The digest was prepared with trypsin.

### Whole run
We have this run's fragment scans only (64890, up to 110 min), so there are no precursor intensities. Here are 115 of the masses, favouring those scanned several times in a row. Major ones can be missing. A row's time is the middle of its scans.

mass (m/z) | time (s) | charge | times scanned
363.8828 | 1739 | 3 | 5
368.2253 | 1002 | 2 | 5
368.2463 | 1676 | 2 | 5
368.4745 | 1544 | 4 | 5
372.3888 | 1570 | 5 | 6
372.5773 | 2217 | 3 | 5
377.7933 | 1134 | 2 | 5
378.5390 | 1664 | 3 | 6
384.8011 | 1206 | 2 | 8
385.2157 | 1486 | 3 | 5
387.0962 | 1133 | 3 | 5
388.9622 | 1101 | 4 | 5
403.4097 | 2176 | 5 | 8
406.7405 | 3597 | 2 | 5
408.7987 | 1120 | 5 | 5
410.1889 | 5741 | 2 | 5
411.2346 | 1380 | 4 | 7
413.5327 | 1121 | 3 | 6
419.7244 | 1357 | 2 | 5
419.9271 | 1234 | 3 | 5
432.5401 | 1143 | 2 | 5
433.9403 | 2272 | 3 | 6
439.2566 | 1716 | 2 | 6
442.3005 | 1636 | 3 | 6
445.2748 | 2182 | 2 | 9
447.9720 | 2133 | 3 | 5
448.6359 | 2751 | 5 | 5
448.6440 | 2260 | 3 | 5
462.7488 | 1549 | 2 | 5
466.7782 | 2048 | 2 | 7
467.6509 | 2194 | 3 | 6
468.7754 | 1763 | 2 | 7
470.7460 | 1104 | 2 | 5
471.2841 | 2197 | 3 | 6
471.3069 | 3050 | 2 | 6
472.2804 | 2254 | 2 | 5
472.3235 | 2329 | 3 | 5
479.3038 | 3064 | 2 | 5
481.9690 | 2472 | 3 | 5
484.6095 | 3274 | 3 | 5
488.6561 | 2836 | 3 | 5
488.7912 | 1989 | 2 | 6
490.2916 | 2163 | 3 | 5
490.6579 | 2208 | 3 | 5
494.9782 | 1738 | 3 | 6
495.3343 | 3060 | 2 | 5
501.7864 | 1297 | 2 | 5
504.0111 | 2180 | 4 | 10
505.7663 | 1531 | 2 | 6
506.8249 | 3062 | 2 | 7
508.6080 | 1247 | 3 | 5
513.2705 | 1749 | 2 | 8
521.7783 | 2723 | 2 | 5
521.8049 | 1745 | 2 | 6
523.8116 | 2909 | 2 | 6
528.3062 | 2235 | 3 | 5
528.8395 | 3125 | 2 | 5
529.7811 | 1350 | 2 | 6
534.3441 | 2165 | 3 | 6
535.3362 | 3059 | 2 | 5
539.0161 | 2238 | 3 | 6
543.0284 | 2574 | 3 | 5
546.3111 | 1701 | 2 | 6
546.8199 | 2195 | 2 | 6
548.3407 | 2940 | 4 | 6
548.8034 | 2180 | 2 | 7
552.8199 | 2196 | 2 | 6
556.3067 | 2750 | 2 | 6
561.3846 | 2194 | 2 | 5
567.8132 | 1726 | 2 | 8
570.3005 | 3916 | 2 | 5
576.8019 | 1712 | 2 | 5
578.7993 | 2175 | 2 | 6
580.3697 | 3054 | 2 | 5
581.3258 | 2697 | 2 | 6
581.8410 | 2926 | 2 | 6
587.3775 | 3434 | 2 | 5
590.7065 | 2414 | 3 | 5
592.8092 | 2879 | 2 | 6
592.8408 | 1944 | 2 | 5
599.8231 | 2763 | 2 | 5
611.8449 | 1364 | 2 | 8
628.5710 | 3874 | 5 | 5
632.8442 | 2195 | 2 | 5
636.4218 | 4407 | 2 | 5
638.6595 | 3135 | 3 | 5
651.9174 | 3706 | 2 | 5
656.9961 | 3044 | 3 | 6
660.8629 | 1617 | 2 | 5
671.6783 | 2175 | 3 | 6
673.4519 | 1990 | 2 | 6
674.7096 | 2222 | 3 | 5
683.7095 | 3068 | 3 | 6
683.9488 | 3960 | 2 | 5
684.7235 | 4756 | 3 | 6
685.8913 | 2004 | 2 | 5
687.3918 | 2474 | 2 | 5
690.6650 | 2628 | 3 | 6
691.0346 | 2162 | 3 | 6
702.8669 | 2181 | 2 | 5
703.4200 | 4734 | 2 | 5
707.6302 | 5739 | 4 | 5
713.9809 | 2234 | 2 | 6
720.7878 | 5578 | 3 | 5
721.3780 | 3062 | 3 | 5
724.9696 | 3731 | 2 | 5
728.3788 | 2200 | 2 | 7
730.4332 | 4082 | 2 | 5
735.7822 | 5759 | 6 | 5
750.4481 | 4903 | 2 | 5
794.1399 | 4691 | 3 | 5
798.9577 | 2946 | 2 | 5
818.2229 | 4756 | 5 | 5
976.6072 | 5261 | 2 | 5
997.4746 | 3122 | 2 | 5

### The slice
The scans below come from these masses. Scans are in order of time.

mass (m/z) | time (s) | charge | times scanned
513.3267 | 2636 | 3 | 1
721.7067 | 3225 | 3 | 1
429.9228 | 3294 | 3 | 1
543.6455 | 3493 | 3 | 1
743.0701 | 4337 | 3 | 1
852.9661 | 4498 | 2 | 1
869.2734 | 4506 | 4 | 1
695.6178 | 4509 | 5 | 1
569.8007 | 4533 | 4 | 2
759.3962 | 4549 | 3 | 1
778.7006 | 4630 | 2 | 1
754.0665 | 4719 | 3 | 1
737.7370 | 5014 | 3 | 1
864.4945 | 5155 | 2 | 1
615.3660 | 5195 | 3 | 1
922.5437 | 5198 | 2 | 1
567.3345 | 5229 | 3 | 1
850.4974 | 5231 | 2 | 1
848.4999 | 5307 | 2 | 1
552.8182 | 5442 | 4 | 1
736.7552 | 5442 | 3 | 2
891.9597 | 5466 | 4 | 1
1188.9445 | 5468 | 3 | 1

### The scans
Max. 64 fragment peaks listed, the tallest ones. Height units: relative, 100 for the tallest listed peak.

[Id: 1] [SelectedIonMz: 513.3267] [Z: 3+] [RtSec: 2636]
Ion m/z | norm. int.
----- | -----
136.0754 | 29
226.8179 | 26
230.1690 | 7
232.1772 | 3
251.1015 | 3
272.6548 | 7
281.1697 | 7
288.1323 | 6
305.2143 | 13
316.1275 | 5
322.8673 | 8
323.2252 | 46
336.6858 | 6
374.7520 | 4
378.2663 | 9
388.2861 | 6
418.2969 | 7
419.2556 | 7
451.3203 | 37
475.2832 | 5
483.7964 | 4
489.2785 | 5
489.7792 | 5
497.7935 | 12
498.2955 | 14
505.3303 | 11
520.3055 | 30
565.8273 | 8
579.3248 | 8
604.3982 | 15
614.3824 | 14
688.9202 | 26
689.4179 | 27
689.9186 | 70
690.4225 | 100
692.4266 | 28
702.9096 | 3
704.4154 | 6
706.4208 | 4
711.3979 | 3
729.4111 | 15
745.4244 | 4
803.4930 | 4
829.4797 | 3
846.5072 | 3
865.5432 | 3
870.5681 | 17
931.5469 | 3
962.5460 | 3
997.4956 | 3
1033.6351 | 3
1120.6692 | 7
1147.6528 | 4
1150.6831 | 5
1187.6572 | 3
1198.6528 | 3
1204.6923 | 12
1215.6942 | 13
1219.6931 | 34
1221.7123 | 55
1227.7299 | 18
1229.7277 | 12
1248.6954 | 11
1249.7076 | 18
What each peak is: 1033.6351: y6; 1120.6692: y7; 418.2969: b1; 505.3303: b2; 604.3982: b3; 803.4930: b5; 931.5469: b6; 846.5072: y4-NH3; 305.2143: cleaved tag
Peptide call: (tmtpro)-LSVAQQK(tmtpro)R
Reliability: 90%

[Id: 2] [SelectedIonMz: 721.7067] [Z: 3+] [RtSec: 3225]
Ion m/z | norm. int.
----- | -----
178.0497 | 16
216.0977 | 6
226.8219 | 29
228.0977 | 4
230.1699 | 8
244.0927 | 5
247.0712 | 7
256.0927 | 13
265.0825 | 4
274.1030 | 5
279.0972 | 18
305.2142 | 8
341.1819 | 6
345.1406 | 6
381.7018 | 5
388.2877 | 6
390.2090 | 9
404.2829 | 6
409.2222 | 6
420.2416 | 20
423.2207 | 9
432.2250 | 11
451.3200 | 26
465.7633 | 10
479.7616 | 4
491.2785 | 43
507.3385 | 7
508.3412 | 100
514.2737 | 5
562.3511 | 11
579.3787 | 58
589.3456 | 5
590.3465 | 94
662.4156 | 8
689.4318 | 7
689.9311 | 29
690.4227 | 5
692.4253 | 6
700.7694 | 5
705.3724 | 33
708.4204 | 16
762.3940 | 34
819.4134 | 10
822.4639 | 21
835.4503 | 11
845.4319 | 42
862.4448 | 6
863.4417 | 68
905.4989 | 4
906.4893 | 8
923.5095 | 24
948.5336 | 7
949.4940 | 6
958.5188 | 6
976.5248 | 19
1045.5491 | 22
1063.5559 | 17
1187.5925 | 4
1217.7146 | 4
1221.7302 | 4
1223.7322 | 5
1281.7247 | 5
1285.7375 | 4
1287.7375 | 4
What each peak is: 451.3200: y1; 1187.5925: y8; 863.4417: b5; 976.5248: b6; 1063.5559: b7; 845.4319: b5-H2O; 958.5188: b6-H2O; 1045.5491: b7-H2O; 835.4503: a5; 948.5336: a6; 305.2142: cleaved tag
Peptide call: (tmtpro)-QSEVDLSDDSFANK(tmtpro)
Reliability: 50%
Lower-ranked matches: another sequence or form (50%)

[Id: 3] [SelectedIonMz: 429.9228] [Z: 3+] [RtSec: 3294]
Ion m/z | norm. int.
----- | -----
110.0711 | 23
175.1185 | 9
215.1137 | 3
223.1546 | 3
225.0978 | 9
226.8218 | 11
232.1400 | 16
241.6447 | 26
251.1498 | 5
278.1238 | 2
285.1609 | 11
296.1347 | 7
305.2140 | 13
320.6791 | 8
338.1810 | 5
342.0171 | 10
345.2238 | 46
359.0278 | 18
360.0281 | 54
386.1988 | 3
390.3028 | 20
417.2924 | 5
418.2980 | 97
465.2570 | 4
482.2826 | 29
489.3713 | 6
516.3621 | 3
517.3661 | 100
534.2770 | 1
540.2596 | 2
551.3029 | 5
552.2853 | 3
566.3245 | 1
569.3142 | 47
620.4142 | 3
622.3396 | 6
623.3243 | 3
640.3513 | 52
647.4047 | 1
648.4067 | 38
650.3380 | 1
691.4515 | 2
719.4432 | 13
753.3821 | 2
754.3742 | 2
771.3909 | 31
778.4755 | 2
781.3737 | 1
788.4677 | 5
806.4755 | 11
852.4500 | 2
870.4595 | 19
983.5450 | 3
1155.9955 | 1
What each peak is: 175.1185: y1; 232.1400: y2; 345.2238: y3; 482.2826: y4; 241.6447: y4^2; 569.3142: y5; 285.1609: y5^2; 640.3513: y6; 320.6791: y6^2; 771.3909: y7; 386.1988: y7^2; 870.4595: y8; 418.2980: b1; 517.3661: b2; 648.4067: b3; 719.4432: b4; 806.4755: b5; 215.1137: y2-NH3; 465.2570: y4-NH3; 551.3029: y5-H2O; 552.2853: y5-NH3; 622.3396: y6-H2O; 623.3243: y6-NH3; 753.3821: y7-H2O; 852.4500: y8-H2O; 788.4677: b5-H2O; 390.3028: a1; 489.3713: a2; 620.4142: a3; 691.4515: a4; 778.4755: a5; 223.1546: HL-CO internal; 225.0978: SH internal; 251.1498: HL internal; 278.1238: ASH-H2O internal; 296.1347: ASH internal; 338.1810: SHL internal; 110.0711: H immonium; 305.2140: cleaved tag
Peptide call: (tmtpro)-LVMASHLGR
Reliability: 85%
Lower-ranked matches: (tmtpro)-IVMASHLGR (10%)
Leucine and isoleucine cannot be told apart here.

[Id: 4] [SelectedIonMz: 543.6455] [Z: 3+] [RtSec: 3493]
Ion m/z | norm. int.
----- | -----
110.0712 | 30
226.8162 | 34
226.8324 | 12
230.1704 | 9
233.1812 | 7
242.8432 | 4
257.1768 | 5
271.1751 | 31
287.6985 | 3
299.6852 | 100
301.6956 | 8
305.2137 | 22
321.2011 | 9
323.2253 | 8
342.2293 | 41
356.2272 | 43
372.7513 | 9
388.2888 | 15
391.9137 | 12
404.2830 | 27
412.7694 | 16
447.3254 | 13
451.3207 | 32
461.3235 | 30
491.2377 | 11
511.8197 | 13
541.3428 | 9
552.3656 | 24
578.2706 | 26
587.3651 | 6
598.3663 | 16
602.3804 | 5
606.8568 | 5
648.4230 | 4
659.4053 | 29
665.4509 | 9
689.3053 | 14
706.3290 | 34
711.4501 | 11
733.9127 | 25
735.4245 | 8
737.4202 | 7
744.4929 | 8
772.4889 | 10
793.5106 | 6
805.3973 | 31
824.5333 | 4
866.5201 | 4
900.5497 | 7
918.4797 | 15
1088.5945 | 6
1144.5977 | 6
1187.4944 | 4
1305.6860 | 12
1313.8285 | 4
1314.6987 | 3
What each peak is: 491.2377: y4; 578.2706: y5; 706.3290: y6; 805.3973: y7; 918.4797: y8; 1088.5945: y10; 404.2830: b1; 541.3428: b2; 271.1751: b2^2; 598.3663: b3; 299.6852: b3^2; 711.4501: b4; 356.2272: b4^2; 824.5333: b5; 412.7694: b5^2; 689.3053: y6-NH3; 110.0712: H immonium; 305.2137: cleaved tag
Peptide call: (tmtpro)-VHGLLVQSMANR
Reliability: 99%

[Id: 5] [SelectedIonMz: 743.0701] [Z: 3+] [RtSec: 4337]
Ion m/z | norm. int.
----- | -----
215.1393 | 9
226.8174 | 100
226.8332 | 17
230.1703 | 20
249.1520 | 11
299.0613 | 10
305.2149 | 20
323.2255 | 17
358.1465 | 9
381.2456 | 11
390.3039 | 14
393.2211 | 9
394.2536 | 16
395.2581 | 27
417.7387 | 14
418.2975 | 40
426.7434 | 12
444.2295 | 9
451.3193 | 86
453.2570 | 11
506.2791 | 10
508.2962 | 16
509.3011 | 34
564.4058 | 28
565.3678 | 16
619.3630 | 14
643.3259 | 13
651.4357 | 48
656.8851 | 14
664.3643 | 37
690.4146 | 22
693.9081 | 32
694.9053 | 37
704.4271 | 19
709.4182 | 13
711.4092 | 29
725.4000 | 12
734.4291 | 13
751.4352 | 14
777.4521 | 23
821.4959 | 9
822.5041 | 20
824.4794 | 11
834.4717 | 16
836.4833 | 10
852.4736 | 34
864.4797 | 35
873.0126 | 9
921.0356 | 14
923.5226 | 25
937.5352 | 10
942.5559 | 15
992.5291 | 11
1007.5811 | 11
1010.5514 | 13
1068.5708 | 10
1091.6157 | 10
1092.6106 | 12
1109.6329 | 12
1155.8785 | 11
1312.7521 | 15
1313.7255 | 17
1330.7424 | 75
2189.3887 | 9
What each peak is: 451.3193: y1; 564.4058: y2; 651.4357: y3; 942.5559: y5; 418.2975: b1; 565.3678: b2; 751.4352: b4; 852.4736: b5; 923.5226: b6; 1010.5514: b7; 381.2456: y4-H2O^2; 834.4717: b5-H2O; 992.5291: b7-H2O; 390.3039: a1; 824.4794: a5; 305.2149: cleaved tag
Peptide call: (tmtpro)-LFEGTASQM(ox)YQSLK(tmtpro)
Reliability: 99%

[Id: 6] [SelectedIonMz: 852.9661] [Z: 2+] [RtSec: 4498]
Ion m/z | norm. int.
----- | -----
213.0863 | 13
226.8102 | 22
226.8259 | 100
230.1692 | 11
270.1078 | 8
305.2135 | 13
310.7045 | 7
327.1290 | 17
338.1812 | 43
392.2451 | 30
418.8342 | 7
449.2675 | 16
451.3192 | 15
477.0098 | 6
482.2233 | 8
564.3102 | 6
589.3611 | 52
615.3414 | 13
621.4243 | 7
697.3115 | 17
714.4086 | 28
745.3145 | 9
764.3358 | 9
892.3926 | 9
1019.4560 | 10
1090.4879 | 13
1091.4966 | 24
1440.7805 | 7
What each peak is: nothing assigned
Peptide call: not identified

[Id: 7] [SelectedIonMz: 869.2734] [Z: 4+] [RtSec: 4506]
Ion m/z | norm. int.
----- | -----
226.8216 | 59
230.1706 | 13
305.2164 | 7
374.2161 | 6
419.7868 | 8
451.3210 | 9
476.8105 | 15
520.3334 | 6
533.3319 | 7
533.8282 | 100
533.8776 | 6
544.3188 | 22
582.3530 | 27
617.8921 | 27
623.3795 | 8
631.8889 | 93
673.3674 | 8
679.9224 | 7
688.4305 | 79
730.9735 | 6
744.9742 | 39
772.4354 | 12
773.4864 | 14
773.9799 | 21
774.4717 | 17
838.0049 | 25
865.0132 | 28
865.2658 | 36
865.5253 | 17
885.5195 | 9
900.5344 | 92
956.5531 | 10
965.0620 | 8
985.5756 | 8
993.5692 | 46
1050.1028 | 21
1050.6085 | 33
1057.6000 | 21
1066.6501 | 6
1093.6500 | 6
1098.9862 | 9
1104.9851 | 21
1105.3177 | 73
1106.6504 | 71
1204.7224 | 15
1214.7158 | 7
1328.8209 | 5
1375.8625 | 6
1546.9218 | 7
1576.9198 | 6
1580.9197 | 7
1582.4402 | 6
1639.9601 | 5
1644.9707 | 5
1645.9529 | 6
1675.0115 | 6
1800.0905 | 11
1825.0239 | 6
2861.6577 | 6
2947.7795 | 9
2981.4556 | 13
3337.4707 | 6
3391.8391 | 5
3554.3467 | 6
What each peak is: 374.2161: y3; 544.3188: y5; 673.3674: y6; 772.4354: y7; 885.5195: y8; 956.5531: y9; 1057.6000: y10; 1546.9218: y12; 773.9799: y12^2; 1800.0905: y15; 900.5344: y15^2; 965.0620: y16^2; 993.5692: y17^2; 1050.1028: y18^2; 1106.6504: y19^2; 1204.7224: y21^2; 419.7868: b2^2; 476.8105: b3^2; 1066.6501: b4; 533.8282: b4^2; 582.3530: b5^2; 631.8889: b6^2; 1375.8625: b7; 688.4305: b7^2; 744.9742: b8^2; 773.4864: b9^2; 1675.0115: b10; 838.0049: b10^2; 623.3795: b6-NH3^2; 679.9224: b7-NH3^2; 865.0132: precursor-NH3^4; 305.2164: cleaved tag; 865.2658: precursor-NH3^4 13C; 1050.6085: y18^2 13C
Peptide call: (tmtpro)-TK(tmtpro)NNPVLIGEPGVGK(tmtpro)TAIVEGLAQR
Reliability: 99%

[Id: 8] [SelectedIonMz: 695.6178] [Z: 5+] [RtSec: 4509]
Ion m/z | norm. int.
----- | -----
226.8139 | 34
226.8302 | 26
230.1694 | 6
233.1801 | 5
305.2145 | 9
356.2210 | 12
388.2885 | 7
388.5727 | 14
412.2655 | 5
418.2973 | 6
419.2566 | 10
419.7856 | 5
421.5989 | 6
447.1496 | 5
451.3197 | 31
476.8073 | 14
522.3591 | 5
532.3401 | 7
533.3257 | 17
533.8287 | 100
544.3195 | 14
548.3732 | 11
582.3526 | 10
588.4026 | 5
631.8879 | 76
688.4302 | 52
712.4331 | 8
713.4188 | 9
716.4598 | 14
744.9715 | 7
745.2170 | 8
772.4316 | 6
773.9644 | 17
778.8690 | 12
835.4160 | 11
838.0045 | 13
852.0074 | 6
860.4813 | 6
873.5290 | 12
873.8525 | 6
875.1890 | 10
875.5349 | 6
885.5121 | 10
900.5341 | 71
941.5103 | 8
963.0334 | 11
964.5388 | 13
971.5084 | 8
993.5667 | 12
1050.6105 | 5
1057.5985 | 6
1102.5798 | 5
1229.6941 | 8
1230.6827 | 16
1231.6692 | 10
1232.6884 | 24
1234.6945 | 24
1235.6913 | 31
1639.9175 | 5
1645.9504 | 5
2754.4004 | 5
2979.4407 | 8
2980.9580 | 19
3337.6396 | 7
The same neutral mass as scan 7, at another charge and at about the same time. The peaks in common include scan 7's b10^2, y5, y7, y8, y10, y12^2, y15^2 and y17^2.
What each peak is: 544.3195: y5; 772.4316: y7; 885.5121: y8; 1057.5985: y10; 773.9644: y12^2; 852.0074: y14^2; 900.5341: y15^2; 993.5667: y17^2; 419.7856: b2^2; 476.8073: b3^2; 533.8287: b4^2; 582.3526: b5^2; 631.8879: b6^2; 688.4302: b7^2; 744.9715: b8^2; 838.0045: b10^2; 305.2145: cleaved tag
Peptide call: (tmtpro)-TK(tmtpro)NNPVLIGEPGVGK(tmtpro)TAIVEGLAQR
Reliability: 99%

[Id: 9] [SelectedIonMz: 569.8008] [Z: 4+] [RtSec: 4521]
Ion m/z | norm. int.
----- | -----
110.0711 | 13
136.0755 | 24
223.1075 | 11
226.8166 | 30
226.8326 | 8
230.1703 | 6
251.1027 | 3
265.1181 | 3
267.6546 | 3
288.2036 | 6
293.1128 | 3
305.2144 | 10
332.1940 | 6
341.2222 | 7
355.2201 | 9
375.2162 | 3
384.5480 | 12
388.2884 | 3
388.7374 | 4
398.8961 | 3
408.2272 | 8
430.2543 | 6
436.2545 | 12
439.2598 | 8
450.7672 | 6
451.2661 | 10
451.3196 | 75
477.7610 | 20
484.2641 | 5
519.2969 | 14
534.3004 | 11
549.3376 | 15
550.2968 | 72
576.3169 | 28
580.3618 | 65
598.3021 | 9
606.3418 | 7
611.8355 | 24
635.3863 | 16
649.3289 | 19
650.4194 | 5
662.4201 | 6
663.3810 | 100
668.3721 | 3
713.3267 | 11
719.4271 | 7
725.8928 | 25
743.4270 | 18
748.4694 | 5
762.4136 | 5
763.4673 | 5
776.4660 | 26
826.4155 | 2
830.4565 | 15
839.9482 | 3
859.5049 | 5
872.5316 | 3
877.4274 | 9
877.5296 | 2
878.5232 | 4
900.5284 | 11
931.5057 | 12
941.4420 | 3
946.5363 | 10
What each peak is: 288.2036: y2; 451.2661: y3; 598.3021: y4; 713.3267: y5; 826.4155: y6; 941.4420: y7; 549.3376: b2; 662.4201: b3; 763.4673: b4; 900.5284: b5; 450.7672: b5^2; 519.2969: b6^2; 576.3169: b7^2; 384.5480: b7^3; 611.8355: b8^2; 408.2272: b8^3; 668.3721: b9^2; 725.8928: b10^2; 484.2641: b10^3; 839.9482: b12^2; 534.3004: y4-CH4SO; 649.3289: y5-CH4SO; 762.4136: y6-CH4SO; 872.5316: a5; 110.0711: H immonium; 136.0755: Y immonium; 305.2144: cleaved tag
Peptide call: (tmtpro)-PFITHHNALDLDM(ox)YLR
Reliability: 99%

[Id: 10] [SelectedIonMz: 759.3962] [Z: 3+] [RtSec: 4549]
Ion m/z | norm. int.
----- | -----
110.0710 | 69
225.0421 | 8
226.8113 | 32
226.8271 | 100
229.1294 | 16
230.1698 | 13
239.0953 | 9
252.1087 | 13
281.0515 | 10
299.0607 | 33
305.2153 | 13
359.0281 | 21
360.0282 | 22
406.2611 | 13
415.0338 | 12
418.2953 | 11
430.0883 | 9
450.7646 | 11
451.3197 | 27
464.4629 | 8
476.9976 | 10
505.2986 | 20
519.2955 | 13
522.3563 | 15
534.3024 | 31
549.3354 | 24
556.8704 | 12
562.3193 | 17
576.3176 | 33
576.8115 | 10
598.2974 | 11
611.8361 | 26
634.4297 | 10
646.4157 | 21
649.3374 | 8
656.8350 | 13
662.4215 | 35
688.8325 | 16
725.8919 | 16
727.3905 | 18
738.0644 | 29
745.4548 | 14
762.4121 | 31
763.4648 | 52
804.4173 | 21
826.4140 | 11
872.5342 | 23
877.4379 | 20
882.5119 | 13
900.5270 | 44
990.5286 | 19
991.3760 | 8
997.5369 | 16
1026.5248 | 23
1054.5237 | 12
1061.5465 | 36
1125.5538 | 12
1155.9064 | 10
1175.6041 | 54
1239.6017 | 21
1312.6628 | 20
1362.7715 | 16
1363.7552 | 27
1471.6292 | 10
The same neutral mass as scan 9, at another charge and at about the same time. Recurring here: that scan's b5, b5^2, b6^2, b7^2, b8^2, b10^2, y4 and y6.
What each peak is: 598.2974: y4; 826.4140: y6; 1054.5237: y8; 1125.5538: y9; 1239.6017: y10; 688.8325: y11^2; 549.3354: b2; 662.4215: b3; 763.4648: b4; 900.5270: b5; 450.7646: b5^2; 519.2955: b6^2; 576.3176: b7^2; 611.8361: b8^2; 725.8919: b10^2; 534.3024: y4-CH4SO; 762.4121: y6-CH4SO; 877.4379: y7-CH4SO; 990.5286: y8-CH4SO; 1175.6041: y10-CH4SO; 1312.6628: y11-CH4SO; 656.8350: y11-CH4SO^2; 745.4548: b4-H2O; 882.5119: b5-H2O; 634.4297: a3; 872.5342: a5; 738.0644: precursor-CH4SO^3; 110.0710: H immonium; 305.2153: cleaved tag
Peptide call: (tmtpro)-PFITHHNALDLDM(ox)YLR
Reliability: 99%

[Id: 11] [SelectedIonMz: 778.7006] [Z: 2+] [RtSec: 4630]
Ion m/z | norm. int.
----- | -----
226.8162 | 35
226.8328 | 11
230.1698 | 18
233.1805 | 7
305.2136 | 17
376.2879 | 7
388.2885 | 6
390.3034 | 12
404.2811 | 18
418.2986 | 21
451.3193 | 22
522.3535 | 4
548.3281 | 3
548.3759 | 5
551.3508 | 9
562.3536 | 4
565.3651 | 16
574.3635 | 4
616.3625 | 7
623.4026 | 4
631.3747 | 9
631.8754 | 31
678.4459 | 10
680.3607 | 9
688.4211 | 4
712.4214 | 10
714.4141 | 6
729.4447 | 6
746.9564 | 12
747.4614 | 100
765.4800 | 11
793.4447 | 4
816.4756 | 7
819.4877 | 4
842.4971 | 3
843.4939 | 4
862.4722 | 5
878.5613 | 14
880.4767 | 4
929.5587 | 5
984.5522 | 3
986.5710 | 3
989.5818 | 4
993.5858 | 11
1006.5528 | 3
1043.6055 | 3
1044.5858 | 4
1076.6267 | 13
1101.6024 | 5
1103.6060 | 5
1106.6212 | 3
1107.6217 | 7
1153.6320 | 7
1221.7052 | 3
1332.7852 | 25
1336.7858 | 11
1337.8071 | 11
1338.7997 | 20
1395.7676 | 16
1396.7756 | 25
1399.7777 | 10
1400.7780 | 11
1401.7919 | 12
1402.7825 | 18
What each peak is: nothing assigned
Peptide call: none found
Seems to contain ions of: (tmtpro)-LM(ox)DLSINK(tmtpro) (2+, m/z 779.46): 451.3193: y1; 565.3651: y2; 678.4459: y3; 680.3607: b3; 765.4800: y4; 793.4447: b4; 878.5613: y5; 880.4767: b5; 993.5858: y6

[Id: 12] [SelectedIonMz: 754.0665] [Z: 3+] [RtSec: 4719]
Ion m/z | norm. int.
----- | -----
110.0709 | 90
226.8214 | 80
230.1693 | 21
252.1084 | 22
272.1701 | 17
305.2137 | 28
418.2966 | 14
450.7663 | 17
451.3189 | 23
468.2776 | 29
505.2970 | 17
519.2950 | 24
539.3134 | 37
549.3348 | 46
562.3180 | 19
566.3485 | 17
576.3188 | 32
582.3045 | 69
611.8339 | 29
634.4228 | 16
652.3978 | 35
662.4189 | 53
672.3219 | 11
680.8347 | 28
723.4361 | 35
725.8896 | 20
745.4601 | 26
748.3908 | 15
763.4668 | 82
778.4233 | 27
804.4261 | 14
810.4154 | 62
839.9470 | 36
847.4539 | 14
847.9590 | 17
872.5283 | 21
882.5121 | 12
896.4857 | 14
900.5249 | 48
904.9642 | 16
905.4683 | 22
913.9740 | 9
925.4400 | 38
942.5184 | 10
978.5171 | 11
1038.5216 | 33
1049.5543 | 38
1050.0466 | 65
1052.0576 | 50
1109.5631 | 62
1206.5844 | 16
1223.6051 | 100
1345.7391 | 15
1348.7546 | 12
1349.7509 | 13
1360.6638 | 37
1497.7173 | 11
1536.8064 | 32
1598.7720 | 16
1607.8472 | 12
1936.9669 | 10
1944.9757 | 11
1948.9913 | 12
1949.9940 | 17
Against scan 10, this peptide measures about 15.99 Da lighter. Shared peaks include scan 10's b3, b4, b5, b5^2, b6^2, b7^2, b8^2 and b10^2. Moved by the same mass: that scan's y4 to 582.3045, y6 to 810.4154, y8 to 1038.5216, y9 to 1109.5631, y10 to 1223.6051.
What each peak is: 582.3045: y4; 810.4154: y6; 925.4400: y7; 1038.5216: y8; 1109.5631: y9; 1223.6051: y10; 1360.6638: y11; 680.8347: y11^2; 1497.7173: y12; 1598.7720: y13; 549.3348: b2; 662.4189: b3; 763.4668: b4; 900.5249: b5; 450.7663: b5^2; 519.2950: b6^2; 576.3188: b7^2; 611.8339: b8^2; 725.8896: b10^2; 839.9470: b12^2; 905.4683: b13^2; 1206.5844: y10-NH3; 672.3219: y11-NH3^2; 745.4601: b4-H2O; 882.5121: b5-H2O; 634.4228: a3; 872.5283: a5; 748.3908: precursor-NH3^3; 252.1084: HN internal; 110.0709: H immonium; 305.2137: cleaved tag
Peptide call: (tmtpro)-PFITHHNALDLDMYLR
Reliability: 99%

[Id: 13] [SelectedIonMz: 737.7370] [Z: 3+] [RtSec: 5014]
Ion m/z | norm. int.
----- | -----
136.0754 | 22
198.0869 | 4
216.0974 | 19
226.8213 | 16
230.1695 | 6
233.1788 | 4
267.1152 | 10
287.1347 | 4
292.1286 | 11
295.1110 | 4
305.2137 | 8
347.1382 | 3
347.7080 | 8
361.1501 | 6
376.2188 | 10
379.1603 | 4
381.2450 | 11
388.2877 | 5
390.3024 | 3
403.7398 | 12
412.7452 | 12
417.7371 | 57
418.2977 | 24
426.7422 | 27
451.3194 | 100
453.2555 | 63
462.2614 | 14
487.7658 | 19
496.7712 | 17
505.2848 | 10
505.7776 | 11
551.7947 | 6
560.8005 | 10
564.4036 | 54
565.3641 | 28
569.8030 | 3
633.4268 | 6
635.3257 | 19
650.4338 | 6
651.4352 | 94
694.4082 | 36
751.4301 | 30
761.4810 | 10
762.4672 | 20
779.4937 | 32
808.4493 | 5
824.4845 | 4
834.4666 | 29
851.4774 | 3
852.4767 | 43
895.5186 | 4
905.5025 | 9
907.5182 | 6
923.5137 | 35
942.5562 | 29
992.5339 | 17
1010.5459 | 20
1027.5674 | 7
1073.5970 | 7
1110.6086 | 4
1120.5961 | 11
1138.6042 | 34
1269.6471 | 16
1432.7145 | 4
Against scan 5, this peptide measures about 16.00 Da lighter. Recurring here: that scan's b4, b5, b6, b7, y1, y2, y3 and y5.
What each peak is: 451.3194: y1; 564.4036: y2; 651.4352: y3; 779.4937: y4; 942.5562: y5; 1073.5970: y6; 418.2977: b1; 565.3641: b2; 694.4082: b3; 751.4301: b4; 852.4767: b5; 923.5137: b6; 1010.5459: b7; 1138.6042: b8; 1269.6471: b9; 1432.7145: b10; 633.4268: y3-H2O; 761.4810: y4-H2O; 762.4672: y4-NH3; 381.2450: y4-H2O^2; 834.4666: b5-H2O; 905.5025: b6-H2O; 992.5339: b7-H2O; 1120.5961: b8-H2O; 390.3024: a1; 824.4845: a5; 895.5186: a6; 1110.6086: a8; 198.0869: SQ-H2O internal; 216.0974: SQ internal; 267.1152: MY-CO internal; 287.1347: ASQ internal; 292.1286: YQ internal; 295.1110: MY internal; 347.1382: SQM internal; 361.1501: YQS-H2O internal; 379.1603: YQS internal; 136.0754: Y immonium; 305.2137: cleaved tag
Peptide call: (tmtpro)-LFEGTASQMYQSLK(tmtpro)
Reliability: 99%

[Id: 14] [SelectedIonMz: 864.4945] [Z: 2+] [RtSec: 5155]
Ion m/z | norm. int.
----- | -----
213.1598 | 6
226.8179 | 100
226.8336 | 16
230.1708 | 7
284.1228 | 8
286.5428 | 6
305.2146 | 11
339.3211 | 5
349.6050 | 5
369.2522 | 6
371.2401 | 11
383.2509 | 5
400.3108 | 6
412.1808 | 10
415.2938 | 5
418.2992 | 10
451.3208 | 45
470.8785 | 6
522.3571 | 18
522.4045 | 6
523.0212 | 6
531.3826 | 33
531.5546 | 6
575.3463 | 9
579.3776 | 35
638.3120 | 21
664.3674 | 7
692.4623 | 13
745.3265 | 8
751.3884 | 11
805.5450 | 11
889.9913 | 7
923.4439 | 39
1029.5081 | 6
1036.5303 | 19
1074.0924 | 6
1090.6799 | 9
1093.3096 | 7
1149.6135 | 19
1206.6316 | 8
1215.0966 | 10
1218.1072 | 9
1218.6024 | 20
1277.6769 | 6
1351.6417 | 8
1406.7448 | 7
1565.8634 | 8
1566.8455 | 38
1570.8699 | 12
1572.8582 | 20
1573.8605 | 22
What each peak is: 451.3208: y1; 522.3571: y2; 579.3776: y3; 692.4623: y4; 805.5450: y5; 1090.6799: y8; 638.3120: b2; 751.3884: b3; 923.4439: b5; 1036.5303: b6; 1149.6135: b7; 1206.6316: b8; 1277.6769: b9; 305.2146: cleaved tag
Peptide call: (tmtpro)-W(diox)DLGDILGAK(tmtpro)
Reliability: 90%

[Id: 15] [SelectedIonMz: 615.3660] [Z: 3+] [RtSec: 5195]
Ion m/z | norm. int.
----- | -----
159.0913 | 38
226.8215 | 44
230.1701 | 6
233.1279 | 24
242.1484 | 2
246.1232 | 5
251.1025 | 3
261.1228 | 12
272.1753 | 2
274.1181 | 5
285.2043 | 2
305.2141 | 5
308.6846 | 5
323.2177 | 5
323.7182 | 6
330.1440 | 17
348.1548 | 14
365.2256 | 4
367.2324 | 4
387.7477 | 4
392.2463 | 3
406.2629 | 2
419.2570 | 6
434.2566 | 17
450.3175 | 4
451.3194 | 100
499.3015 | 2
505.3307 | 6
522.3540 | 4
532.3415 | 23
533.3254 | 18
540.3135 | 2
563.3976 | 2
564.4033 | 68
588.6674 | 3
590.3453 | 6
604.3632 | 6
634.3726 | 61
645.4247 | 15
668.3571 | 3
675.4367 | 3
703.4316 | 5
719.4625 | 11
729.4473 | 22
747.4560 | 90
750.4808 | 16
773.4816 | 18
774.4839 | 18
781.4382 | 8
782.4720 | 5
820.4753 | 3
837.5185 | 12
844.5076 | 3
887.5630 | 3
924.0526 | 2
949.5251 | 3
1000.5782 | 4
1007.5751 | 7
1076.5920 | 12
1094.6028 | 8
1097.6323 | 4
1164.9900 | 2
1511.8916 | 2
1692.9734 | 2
What each peak is: 451.3194: y1; 564.4033: y2; 750.4808: y3; 837.5185: y4; 419.2570: y4^2; 1000.5782: y5; 1097.6323: y6; 434.2566: b1; 533.3254: b2; 634.3726: b3; 747.4560: b4; 844.5076: b5; 1007.5751: b6; 1094.6028: b7; 367.2324: y3-NH3^2; 540.3135: y6-H2O^2; 729.4473: b4-H2O; 1076.5920: b7-H2O; 406.2629: a1; 505.3307: a2; 719.4625: a4; 233.1279: PY-CO internal; 246.1232: SW-CO internal; 251.1025: YS internal; 261.1228: PY internal; 274.1181: SW internal; 330.1440: PYS-H2O internal; 348.1548: PYS internal; 159.0913: W immonium; 305.2141: cleaved tag
Peptide call: (tmtpro)-EVTLPYSWLK(tmtpro)
Reliability: 99%

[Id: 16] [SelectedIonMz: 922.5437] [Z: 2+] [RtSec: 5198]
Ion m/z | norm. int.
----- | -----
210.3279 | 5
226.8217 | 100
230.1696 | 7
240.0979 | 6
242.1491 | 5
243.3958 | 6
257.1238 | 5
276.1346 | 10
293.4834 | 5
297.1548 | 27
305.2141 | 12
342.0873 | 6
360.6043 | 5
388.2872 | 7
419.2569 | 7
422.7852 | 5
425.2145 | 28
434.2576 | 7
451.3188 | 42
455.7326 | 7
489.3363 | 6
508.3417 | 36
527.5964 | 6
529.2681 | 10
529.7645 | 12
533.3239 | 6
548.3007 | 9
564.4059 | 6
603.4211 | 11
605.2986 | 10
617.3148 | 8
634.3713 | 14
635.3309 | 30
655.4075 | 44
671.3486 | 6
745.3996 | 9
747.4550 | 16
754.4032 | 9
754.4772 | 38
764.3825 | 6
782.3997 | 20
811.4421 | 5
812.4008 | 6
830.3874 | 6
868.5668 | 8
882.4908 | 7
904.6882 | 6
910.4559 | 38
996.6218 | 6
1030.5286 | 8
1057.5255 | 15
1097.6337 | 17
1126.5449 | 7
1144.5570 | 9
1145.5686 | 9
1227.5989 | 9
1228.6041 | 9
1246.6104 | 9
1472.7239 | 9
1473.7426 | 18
Same neutral mass as scan 15, in a different charge state and at about the same time. Shared peaks include scan 15's b1, b2, b3, b4, y1, y2 and y6.
What each peak is: 451.3188: y1; 564.4059: y2; 1097.6337: y6; 434.2576: b1; 533.3239: b2; 634.3713: b3; 747.4550: b4; 305.2141: cleaved tag
Peptide call: (tmtpro)-EVTLPYSWLK(tmtpro)
Reliability: 90%

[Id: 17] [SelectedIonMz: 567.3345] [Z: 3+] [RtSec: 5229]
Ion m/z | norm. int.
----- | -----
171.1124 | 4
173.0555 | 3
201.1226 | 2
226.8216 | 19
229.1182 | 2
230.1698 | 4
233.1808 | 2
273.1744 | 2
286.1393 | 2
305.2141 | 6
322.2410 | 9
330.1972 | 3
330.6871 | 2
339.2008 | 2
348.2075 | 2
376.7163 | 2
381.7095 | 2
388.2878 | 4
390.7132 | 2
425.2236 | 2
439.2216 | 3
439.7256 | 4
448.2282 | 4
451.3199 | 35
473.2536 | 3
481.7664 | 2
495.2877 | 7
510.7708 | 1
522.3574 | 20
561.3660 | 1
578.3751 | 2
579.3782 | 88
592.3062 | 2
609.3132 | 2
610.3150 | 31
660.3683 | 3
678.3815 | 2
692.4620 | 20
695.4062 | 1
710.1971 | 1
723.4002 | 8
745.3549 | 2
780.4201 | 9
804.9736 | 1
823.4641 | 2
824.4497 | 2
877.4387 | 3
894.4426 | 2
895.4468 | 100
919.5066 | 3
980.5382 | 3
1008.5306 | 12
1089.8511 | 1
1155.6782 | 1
Compared with scan 14, the neutral mass is about 27.99 Da lighter. The peaks in common include scan 14's y1, y2, y3 and y4. Shifted by that mass: that scan's b2 to 610.3150, b3 to 723.4002, b5 to 895.4468, b6 to 1008.5306.
What each peak is: 451.3199: y1; 522.3574: y2; 579.3782: y3; 692.4620: y4; 495.2877: b1; 610.3150: b2; 723.4002: b3; 780.4201: b4; 895.4468: b5; 1008.5306: b6; 561.3660: y3-H2O; 592.3062: b2-H2O; 877.4387: b5-H2O; 695.4062: a3; 980.5382: a6; 171.1124: LG internal; 173.0555: GD internal; 201.1226: DL-CO internal; 229.1182: DL internal; 286.1393: DLG internal; 305.2141: cleaved tag
Peptide call: (tmtpro)-W(kyn)DLGDILGAK(tmtpro)
Reliability: 90%

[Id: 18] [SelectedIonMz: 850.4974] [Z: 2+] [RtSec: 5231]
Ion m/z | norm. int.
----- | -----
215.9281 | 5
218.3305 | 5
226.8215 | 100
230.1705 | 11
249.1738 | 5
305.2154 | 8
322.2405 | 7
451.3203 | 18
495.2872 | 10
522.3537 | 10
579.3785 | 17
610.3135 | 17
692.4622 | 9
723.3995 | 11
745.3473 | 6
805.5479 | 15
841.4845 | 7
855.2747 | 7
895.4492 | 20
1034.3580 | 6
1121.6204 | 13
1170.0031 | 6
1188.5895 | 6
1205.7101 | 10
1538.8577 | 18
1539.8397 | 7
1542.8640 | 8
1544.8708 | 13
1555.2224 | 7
Same neutral mass as scan 17, at another charge and at about the same time. The peaks in common include scan 17's b1, b2, b3, b5, y1, y2, y3 and y4.
What each peak is: 451.3203: y1; 522.3537: y2; 579.3785: y3; 692.4622: y4; 805.5479: y5; 1205.7101: y9; 495.2872: b1; 610.3135: b2; 723.3995: b3; 895.4492: b5; 1121.6204: b7; 841.4845: precursor-H2O^2; 305.2154: cleaved tag
Peptide call: (tmtpro)-W(kyn)DLGDILGAK(tmtpro)
Reliability: 90%

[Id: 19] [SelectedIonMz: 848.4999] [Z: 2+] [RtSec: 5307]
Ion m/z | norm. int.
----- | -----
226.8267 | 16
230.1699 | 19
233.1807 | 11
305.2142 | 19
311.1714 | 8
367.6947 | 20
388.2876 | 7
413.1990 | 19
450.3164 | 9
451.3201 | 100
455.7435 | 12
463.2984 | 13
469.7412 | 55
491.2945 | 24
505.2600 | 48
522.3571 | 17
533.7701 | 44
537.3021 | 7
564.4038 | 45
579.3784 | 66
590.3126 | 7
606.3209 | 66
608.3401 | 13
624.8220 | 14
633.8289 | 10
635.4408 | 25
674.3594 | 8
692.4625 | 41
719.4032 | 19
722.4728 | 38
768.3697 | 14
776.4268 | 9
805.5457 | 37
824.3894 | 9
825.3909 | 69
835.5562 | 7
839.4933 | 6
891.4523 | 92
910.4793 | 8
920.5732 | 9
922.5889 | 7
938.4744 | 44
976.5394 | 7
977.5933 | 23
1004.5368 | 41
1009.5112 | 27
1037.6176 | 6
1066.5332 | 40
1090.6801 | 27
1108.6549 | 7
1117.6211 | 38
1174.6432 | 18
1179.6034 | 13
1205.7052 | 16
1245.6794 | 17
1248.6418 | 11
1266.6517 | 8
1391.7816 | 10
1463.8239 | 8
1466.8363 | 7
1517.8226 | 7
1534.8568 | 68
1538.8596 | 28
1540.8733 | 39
Against scan 18, the neutral mass is about 3.99 Da lighter. Shared peaks include scan 18's y1, y2, y3, y4, y5 and y9. Shifted by that mass: scan 18's b1 to 491.2945, b2 to 606.3209, b3 to 719.4032, b5 to 891.4523, b7 to 1117.6211.
What each peak is: 451.3201: y1; 522.3571: y2; 579.3784: y3; 692.4625: y4; 805.5457: y5; 920.5732: y6; 977.5933: y7; 1090.6801: y8; 1205.7052: y9; 491.2945: b1; 606.3209: b2; 719.4032: b3; 776.4268: b4; 891.4523: b5; 1004.5368: b6; 1117.6211: b7; 1174.6432: b8; 1245.6794: b9; 463.2984: a1; 976.5394: a6; 839.4933: precursor-H2O^2; 305.2142: cleaved tag
Peptide call: (tmtpro)-WDLGDILGAK(tmtpro)
Reliability: 99%

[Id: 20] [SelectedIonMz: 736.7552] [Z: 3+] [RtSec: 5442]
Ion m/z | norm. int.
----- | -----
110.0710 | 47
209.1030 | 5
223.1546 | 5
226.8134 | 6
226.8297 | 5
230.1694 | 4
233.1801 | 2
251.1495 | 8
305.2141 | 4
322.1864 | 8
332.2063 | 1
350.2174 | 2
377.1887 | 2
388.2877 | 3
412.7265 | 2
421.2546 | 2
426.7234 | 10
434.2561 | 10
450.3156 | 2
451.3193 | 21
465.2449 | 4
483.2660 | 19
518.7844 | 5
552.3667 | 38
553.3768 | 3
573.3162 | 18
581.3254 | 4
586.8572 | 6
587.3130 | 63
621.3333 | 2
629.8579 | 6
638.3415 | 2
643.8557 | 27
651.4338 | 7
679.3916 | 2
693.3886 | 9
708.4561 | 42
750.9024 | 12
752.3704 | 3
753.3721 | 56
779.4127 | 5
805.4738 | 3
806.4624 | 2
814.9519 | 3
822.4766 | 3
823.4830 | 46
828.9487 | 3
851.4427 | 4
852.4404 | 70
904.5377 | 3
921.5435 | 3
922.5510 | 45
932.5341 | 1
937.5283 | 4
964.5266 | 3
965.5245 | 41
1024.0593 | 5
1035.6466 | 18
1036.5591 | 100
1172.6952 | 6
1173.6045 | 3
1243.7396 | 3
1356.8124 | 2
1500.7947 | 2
What each peak is: 451.3193: y1; 552.3667: y2; 651.4338: y3; 708.4561: y4; 823.4830: y5; 922.5510: y6; 1172.6952: y8; 1243.7396: y9; 1356.8124: y10; 434.2561: b1; 581.3254: b2; 638.3415: b3; 753.3721: b4; 852.4404: b5; 965.5245: b6; 1036.5591: b7; 587.3130: b8^2; 643.8557: b9^2; 693.3886: b10^2; 1500.7947: b11; 750.9024: b11^2; 779.4127: b12^2; 828.9487: b13^2; 805.4738: y5-H2O; 806.4624: y5-NH3; 904.5377: y6-H2O; 937.5283: a6; 209.1030: AH internal; 223.1546: HL-CO internal; 251.1495: HL internal; 322.1864: IAH internal; 350.2174: HLV internal; 421.2546: VIAH internal; 465.2449: HLVD internal; 110.0710: H immonium; 305.2141: cleaved tag
Peptide call: (tmtpro)-EFGDVIAHLVDGVTK(tmtpro)
Reliability: 99%

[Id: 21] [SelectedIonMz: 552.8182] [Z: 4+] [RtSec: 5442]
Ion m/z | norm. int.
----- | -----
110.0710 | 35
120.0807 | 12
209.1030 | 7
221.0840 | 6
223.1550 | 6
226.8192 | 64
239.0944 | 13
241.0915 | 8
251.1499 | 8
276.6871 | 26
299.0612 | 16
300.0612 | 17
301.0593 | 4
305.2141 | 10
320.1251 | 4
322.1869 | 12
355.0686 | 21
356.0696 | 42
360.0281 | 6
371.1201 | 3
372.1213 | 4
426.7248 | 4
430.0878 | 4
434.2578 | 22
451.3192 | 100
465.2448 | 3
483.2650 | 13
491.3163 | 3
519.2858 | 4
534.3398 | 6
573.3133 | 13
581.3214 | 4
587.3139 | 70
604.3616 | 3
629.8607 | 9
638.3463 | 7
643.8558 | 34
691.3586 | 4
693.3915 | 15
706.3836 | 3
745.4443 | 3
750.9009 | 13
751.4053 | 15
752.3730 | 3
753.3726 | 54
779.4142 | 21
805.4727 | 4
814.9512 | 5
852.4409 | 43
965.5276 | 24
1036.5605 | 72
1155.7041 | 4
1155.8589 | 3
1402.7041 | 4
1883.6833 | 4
Same neutral mass as scan 20, in a different charge state and at about the same time. The peaks in common include scan 20's b6, b7, b8^2, b9^2, b10^2, b11^2, b12^2 and y1.
What each peak is: 451.3192: y1; 276.6871: y2^2; 434.2578: b1; 581.3214: b2; 638.3463: b3; 753.3726: b4; 852.4409: b5; 965.5276: b6; 1036.5605: b7; 587.3139: b8^2; 643.8558: b9^2; 693.3915: b10^2; 750.9009: b11^2; 779.4142: b12^2; 805.4727: y5-H2O; 209.1030: AH internal; 223.1550: HL-CO internal; 251.1499: HL internal; 320.1251: FGD internal; 322.1869: IAH internal; 465.2448: HLVD internal; 110.0710: H immonium; 120.0807: F immonium; 305.2141: cleaved tag; 751.4053: b11^2 13C
Peptide call: (tmtpro)-EFGDVIAHLVDGVTK(tmtpro)
Reliability: 99%

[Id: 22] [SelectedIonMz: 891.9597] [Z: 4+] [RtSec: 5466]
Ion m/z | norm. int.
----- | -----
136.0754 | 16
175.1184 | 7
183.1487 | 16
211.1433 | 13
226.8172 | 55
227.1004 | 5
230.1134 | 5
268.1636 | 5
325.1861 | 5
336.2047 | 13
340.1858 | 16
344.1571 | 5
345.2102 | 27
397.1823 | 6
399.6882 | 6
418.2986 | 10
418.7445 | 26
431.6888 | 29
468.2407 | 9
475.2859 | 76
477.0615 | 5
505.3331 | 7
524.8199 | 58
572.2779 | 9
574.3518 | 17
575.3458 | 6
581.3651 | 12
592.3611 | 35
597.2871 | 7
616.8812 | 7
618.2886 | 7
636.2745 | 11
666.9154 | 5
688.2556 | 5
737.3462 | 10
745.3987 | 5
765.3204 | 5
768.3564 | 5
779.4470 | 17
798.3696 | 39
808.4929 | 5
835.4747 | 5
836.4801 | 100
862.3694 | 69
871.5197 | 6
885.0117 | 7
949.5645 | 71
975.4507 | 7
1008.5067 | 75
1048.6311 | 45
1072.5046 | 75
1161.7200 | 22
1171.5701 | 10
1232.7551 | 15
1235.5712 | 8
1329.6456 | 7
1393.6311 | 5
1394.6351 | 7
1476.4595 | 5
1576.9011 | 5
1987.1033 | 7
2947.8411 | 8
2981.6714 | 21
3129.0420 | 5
What each peak is: 175.1184: y1; 636.2745: y5; 765.3204: y6; 862.3694: y7; 431.6888: y7^2; 975.4507: y8; 1072.5046: y9; 1235.5712: y10; 618.2886: y10^2; 1393.6311: y12; 418.2986: b1; 505.3331: b2; 592.3611: b3; 836.4801: b5; 949.5645: b6; 1048.6311: b7; 1161.7200: b8; 1232.7551: b9; 572.2779: y5-CH4SO; 798.3696: y7-CH4SO; 399.6882: y7-CH4SO^2; 1008.5067: y9-CH4SO; 1171.5701: y10-CH4SO; 1329.6456: y12-CH4SO; 574.3518: b3-H2O; 183.1487: PL-CO internal; 211.1433: PL internal; 227.1004: PE internal; 230.1134: TQ internal; 325.1861: NPL internal; 340.1858: PLE internal; 344.1571: TQN internal; 468.2407: PLEQ internal; 597.2871: PLEQE internal; 688.2556: PEAQM(ox)D internal; 136.0754: Y immonium; 1394.6351: y12 13C
Peptide call: (tmtpro)-LSSPFLVLATQNPLEQEGTYPLPEAQM(ox)DR
Reliability: 99%

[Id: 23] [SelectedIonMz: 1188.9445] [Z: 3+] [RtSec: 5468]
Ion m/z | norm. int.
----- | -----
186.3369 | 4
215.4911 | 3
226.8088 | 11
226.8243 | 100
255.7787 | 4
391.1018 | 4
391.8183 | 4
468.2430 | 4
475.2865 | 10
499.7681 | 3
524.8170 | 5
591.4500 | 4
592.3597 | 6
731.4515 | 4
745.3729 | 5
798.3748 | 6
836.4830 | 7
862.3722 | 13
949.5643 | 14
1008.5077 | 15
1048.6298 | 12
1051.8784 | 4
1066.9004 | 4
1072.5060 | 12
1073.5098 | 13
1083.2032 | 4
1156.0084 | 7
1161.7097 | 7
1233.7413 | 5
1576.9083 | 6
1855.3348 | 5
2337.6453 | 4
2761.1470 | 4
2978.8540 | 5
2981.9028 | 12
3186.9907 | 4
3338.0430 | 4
The same neutral mass as scan 22, at another charge and at about the same time. Recurring here: that scan's b3, b5, b6, b7, b8, y7 and y9.
What each peak is: 862.3722: y7; 1072.5060: y9; 592.3597: b3; 836.4830: b5; 949.5643: b6; 1048.6298: b7; 1161.7097: b8; 798.3748: y7-CH4SO; 1008.5077: y9-CH4SO; 468.2430: PLEQ internal; 1073.5098: y9 13C
Peptide call: (tmtpro)-LSSPFLVLATQNPLEQEGTYPLPEAQM(ox)DR
Reliability: 90%

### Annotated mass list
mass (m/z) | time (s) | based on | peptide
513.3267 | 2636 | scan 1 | (tmtpro)-LSVAQQK(tmtpro)R
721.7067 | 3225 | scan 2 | (tmtpro)-QSEVDLSDDSFANK(tmtpro) (uncertain)
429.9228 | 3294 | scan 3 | (tmtpro)-LVMASHLGR
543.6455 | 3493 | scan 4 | (tmtpro)-VHGLLVQSMANR
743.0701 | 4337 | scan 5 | (tmtpro)-LFEGTASQM(ox)YQSLK(tmtpro)
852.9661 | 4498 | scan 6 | unknown
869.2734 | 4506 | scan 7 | (tmtpro)-TK(tmtpro)NNPVLIGEPGVGK(tmtpro)TAIVEGLAQR
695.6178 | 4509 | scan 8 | (tmtpro)-TK(tmtpro)NNPVLIGEPGVGK(tmtpro)TAIVEGLAQR
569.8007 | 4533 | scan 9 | (tmtpro)-PFITHHNALDLDM(ox)YLR
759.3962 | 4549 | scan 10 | (tmtpro)-PFITHHNALDLDM(ox)YLR
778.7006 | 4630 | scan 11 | unknown
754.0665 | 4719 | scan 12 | (tmtpro)-PFITHHNALDLDMYLR
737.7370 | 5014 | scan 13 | (tmtpro)-LFEGTASQMYQSLK(tmtpro)
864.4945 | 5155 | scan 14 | (tmtpro)-W(diox)DLGDILGAK(tmtpro)
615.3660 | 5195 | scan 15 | (tmtpro)-EVTLPYSWLK(tmtpro)
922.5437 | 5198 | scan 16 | (tmtpro)-EVTLPYSWLK(tmtpro)
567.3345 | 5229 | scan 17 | (tmtpro)-W(kyn)DLGDILGAK(tmtpro)
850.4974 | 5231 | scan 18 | (tmtpro)-W(kyn)DLGDILGAK(tmtpro)
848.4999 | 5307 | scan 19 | (tmtpro)-WDLGDILGAK(tmtpro)
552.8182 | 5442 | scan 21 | (tmtpro)-EFGDVIAHLVDGVTK(tmtpro)
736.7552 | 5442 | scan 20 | (tmtpro)-EFGDVIAHLVDGVTK(tmtpro)
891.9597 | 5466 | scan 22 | (tmtpro)-LSSPFLVLATQNPLEQEGTYPLPEAQM(ox)DR
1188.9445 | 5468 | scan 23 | (tmtpro)-LSSPFLVLATQNPLEQEGTYPLPEAQM(ox)DR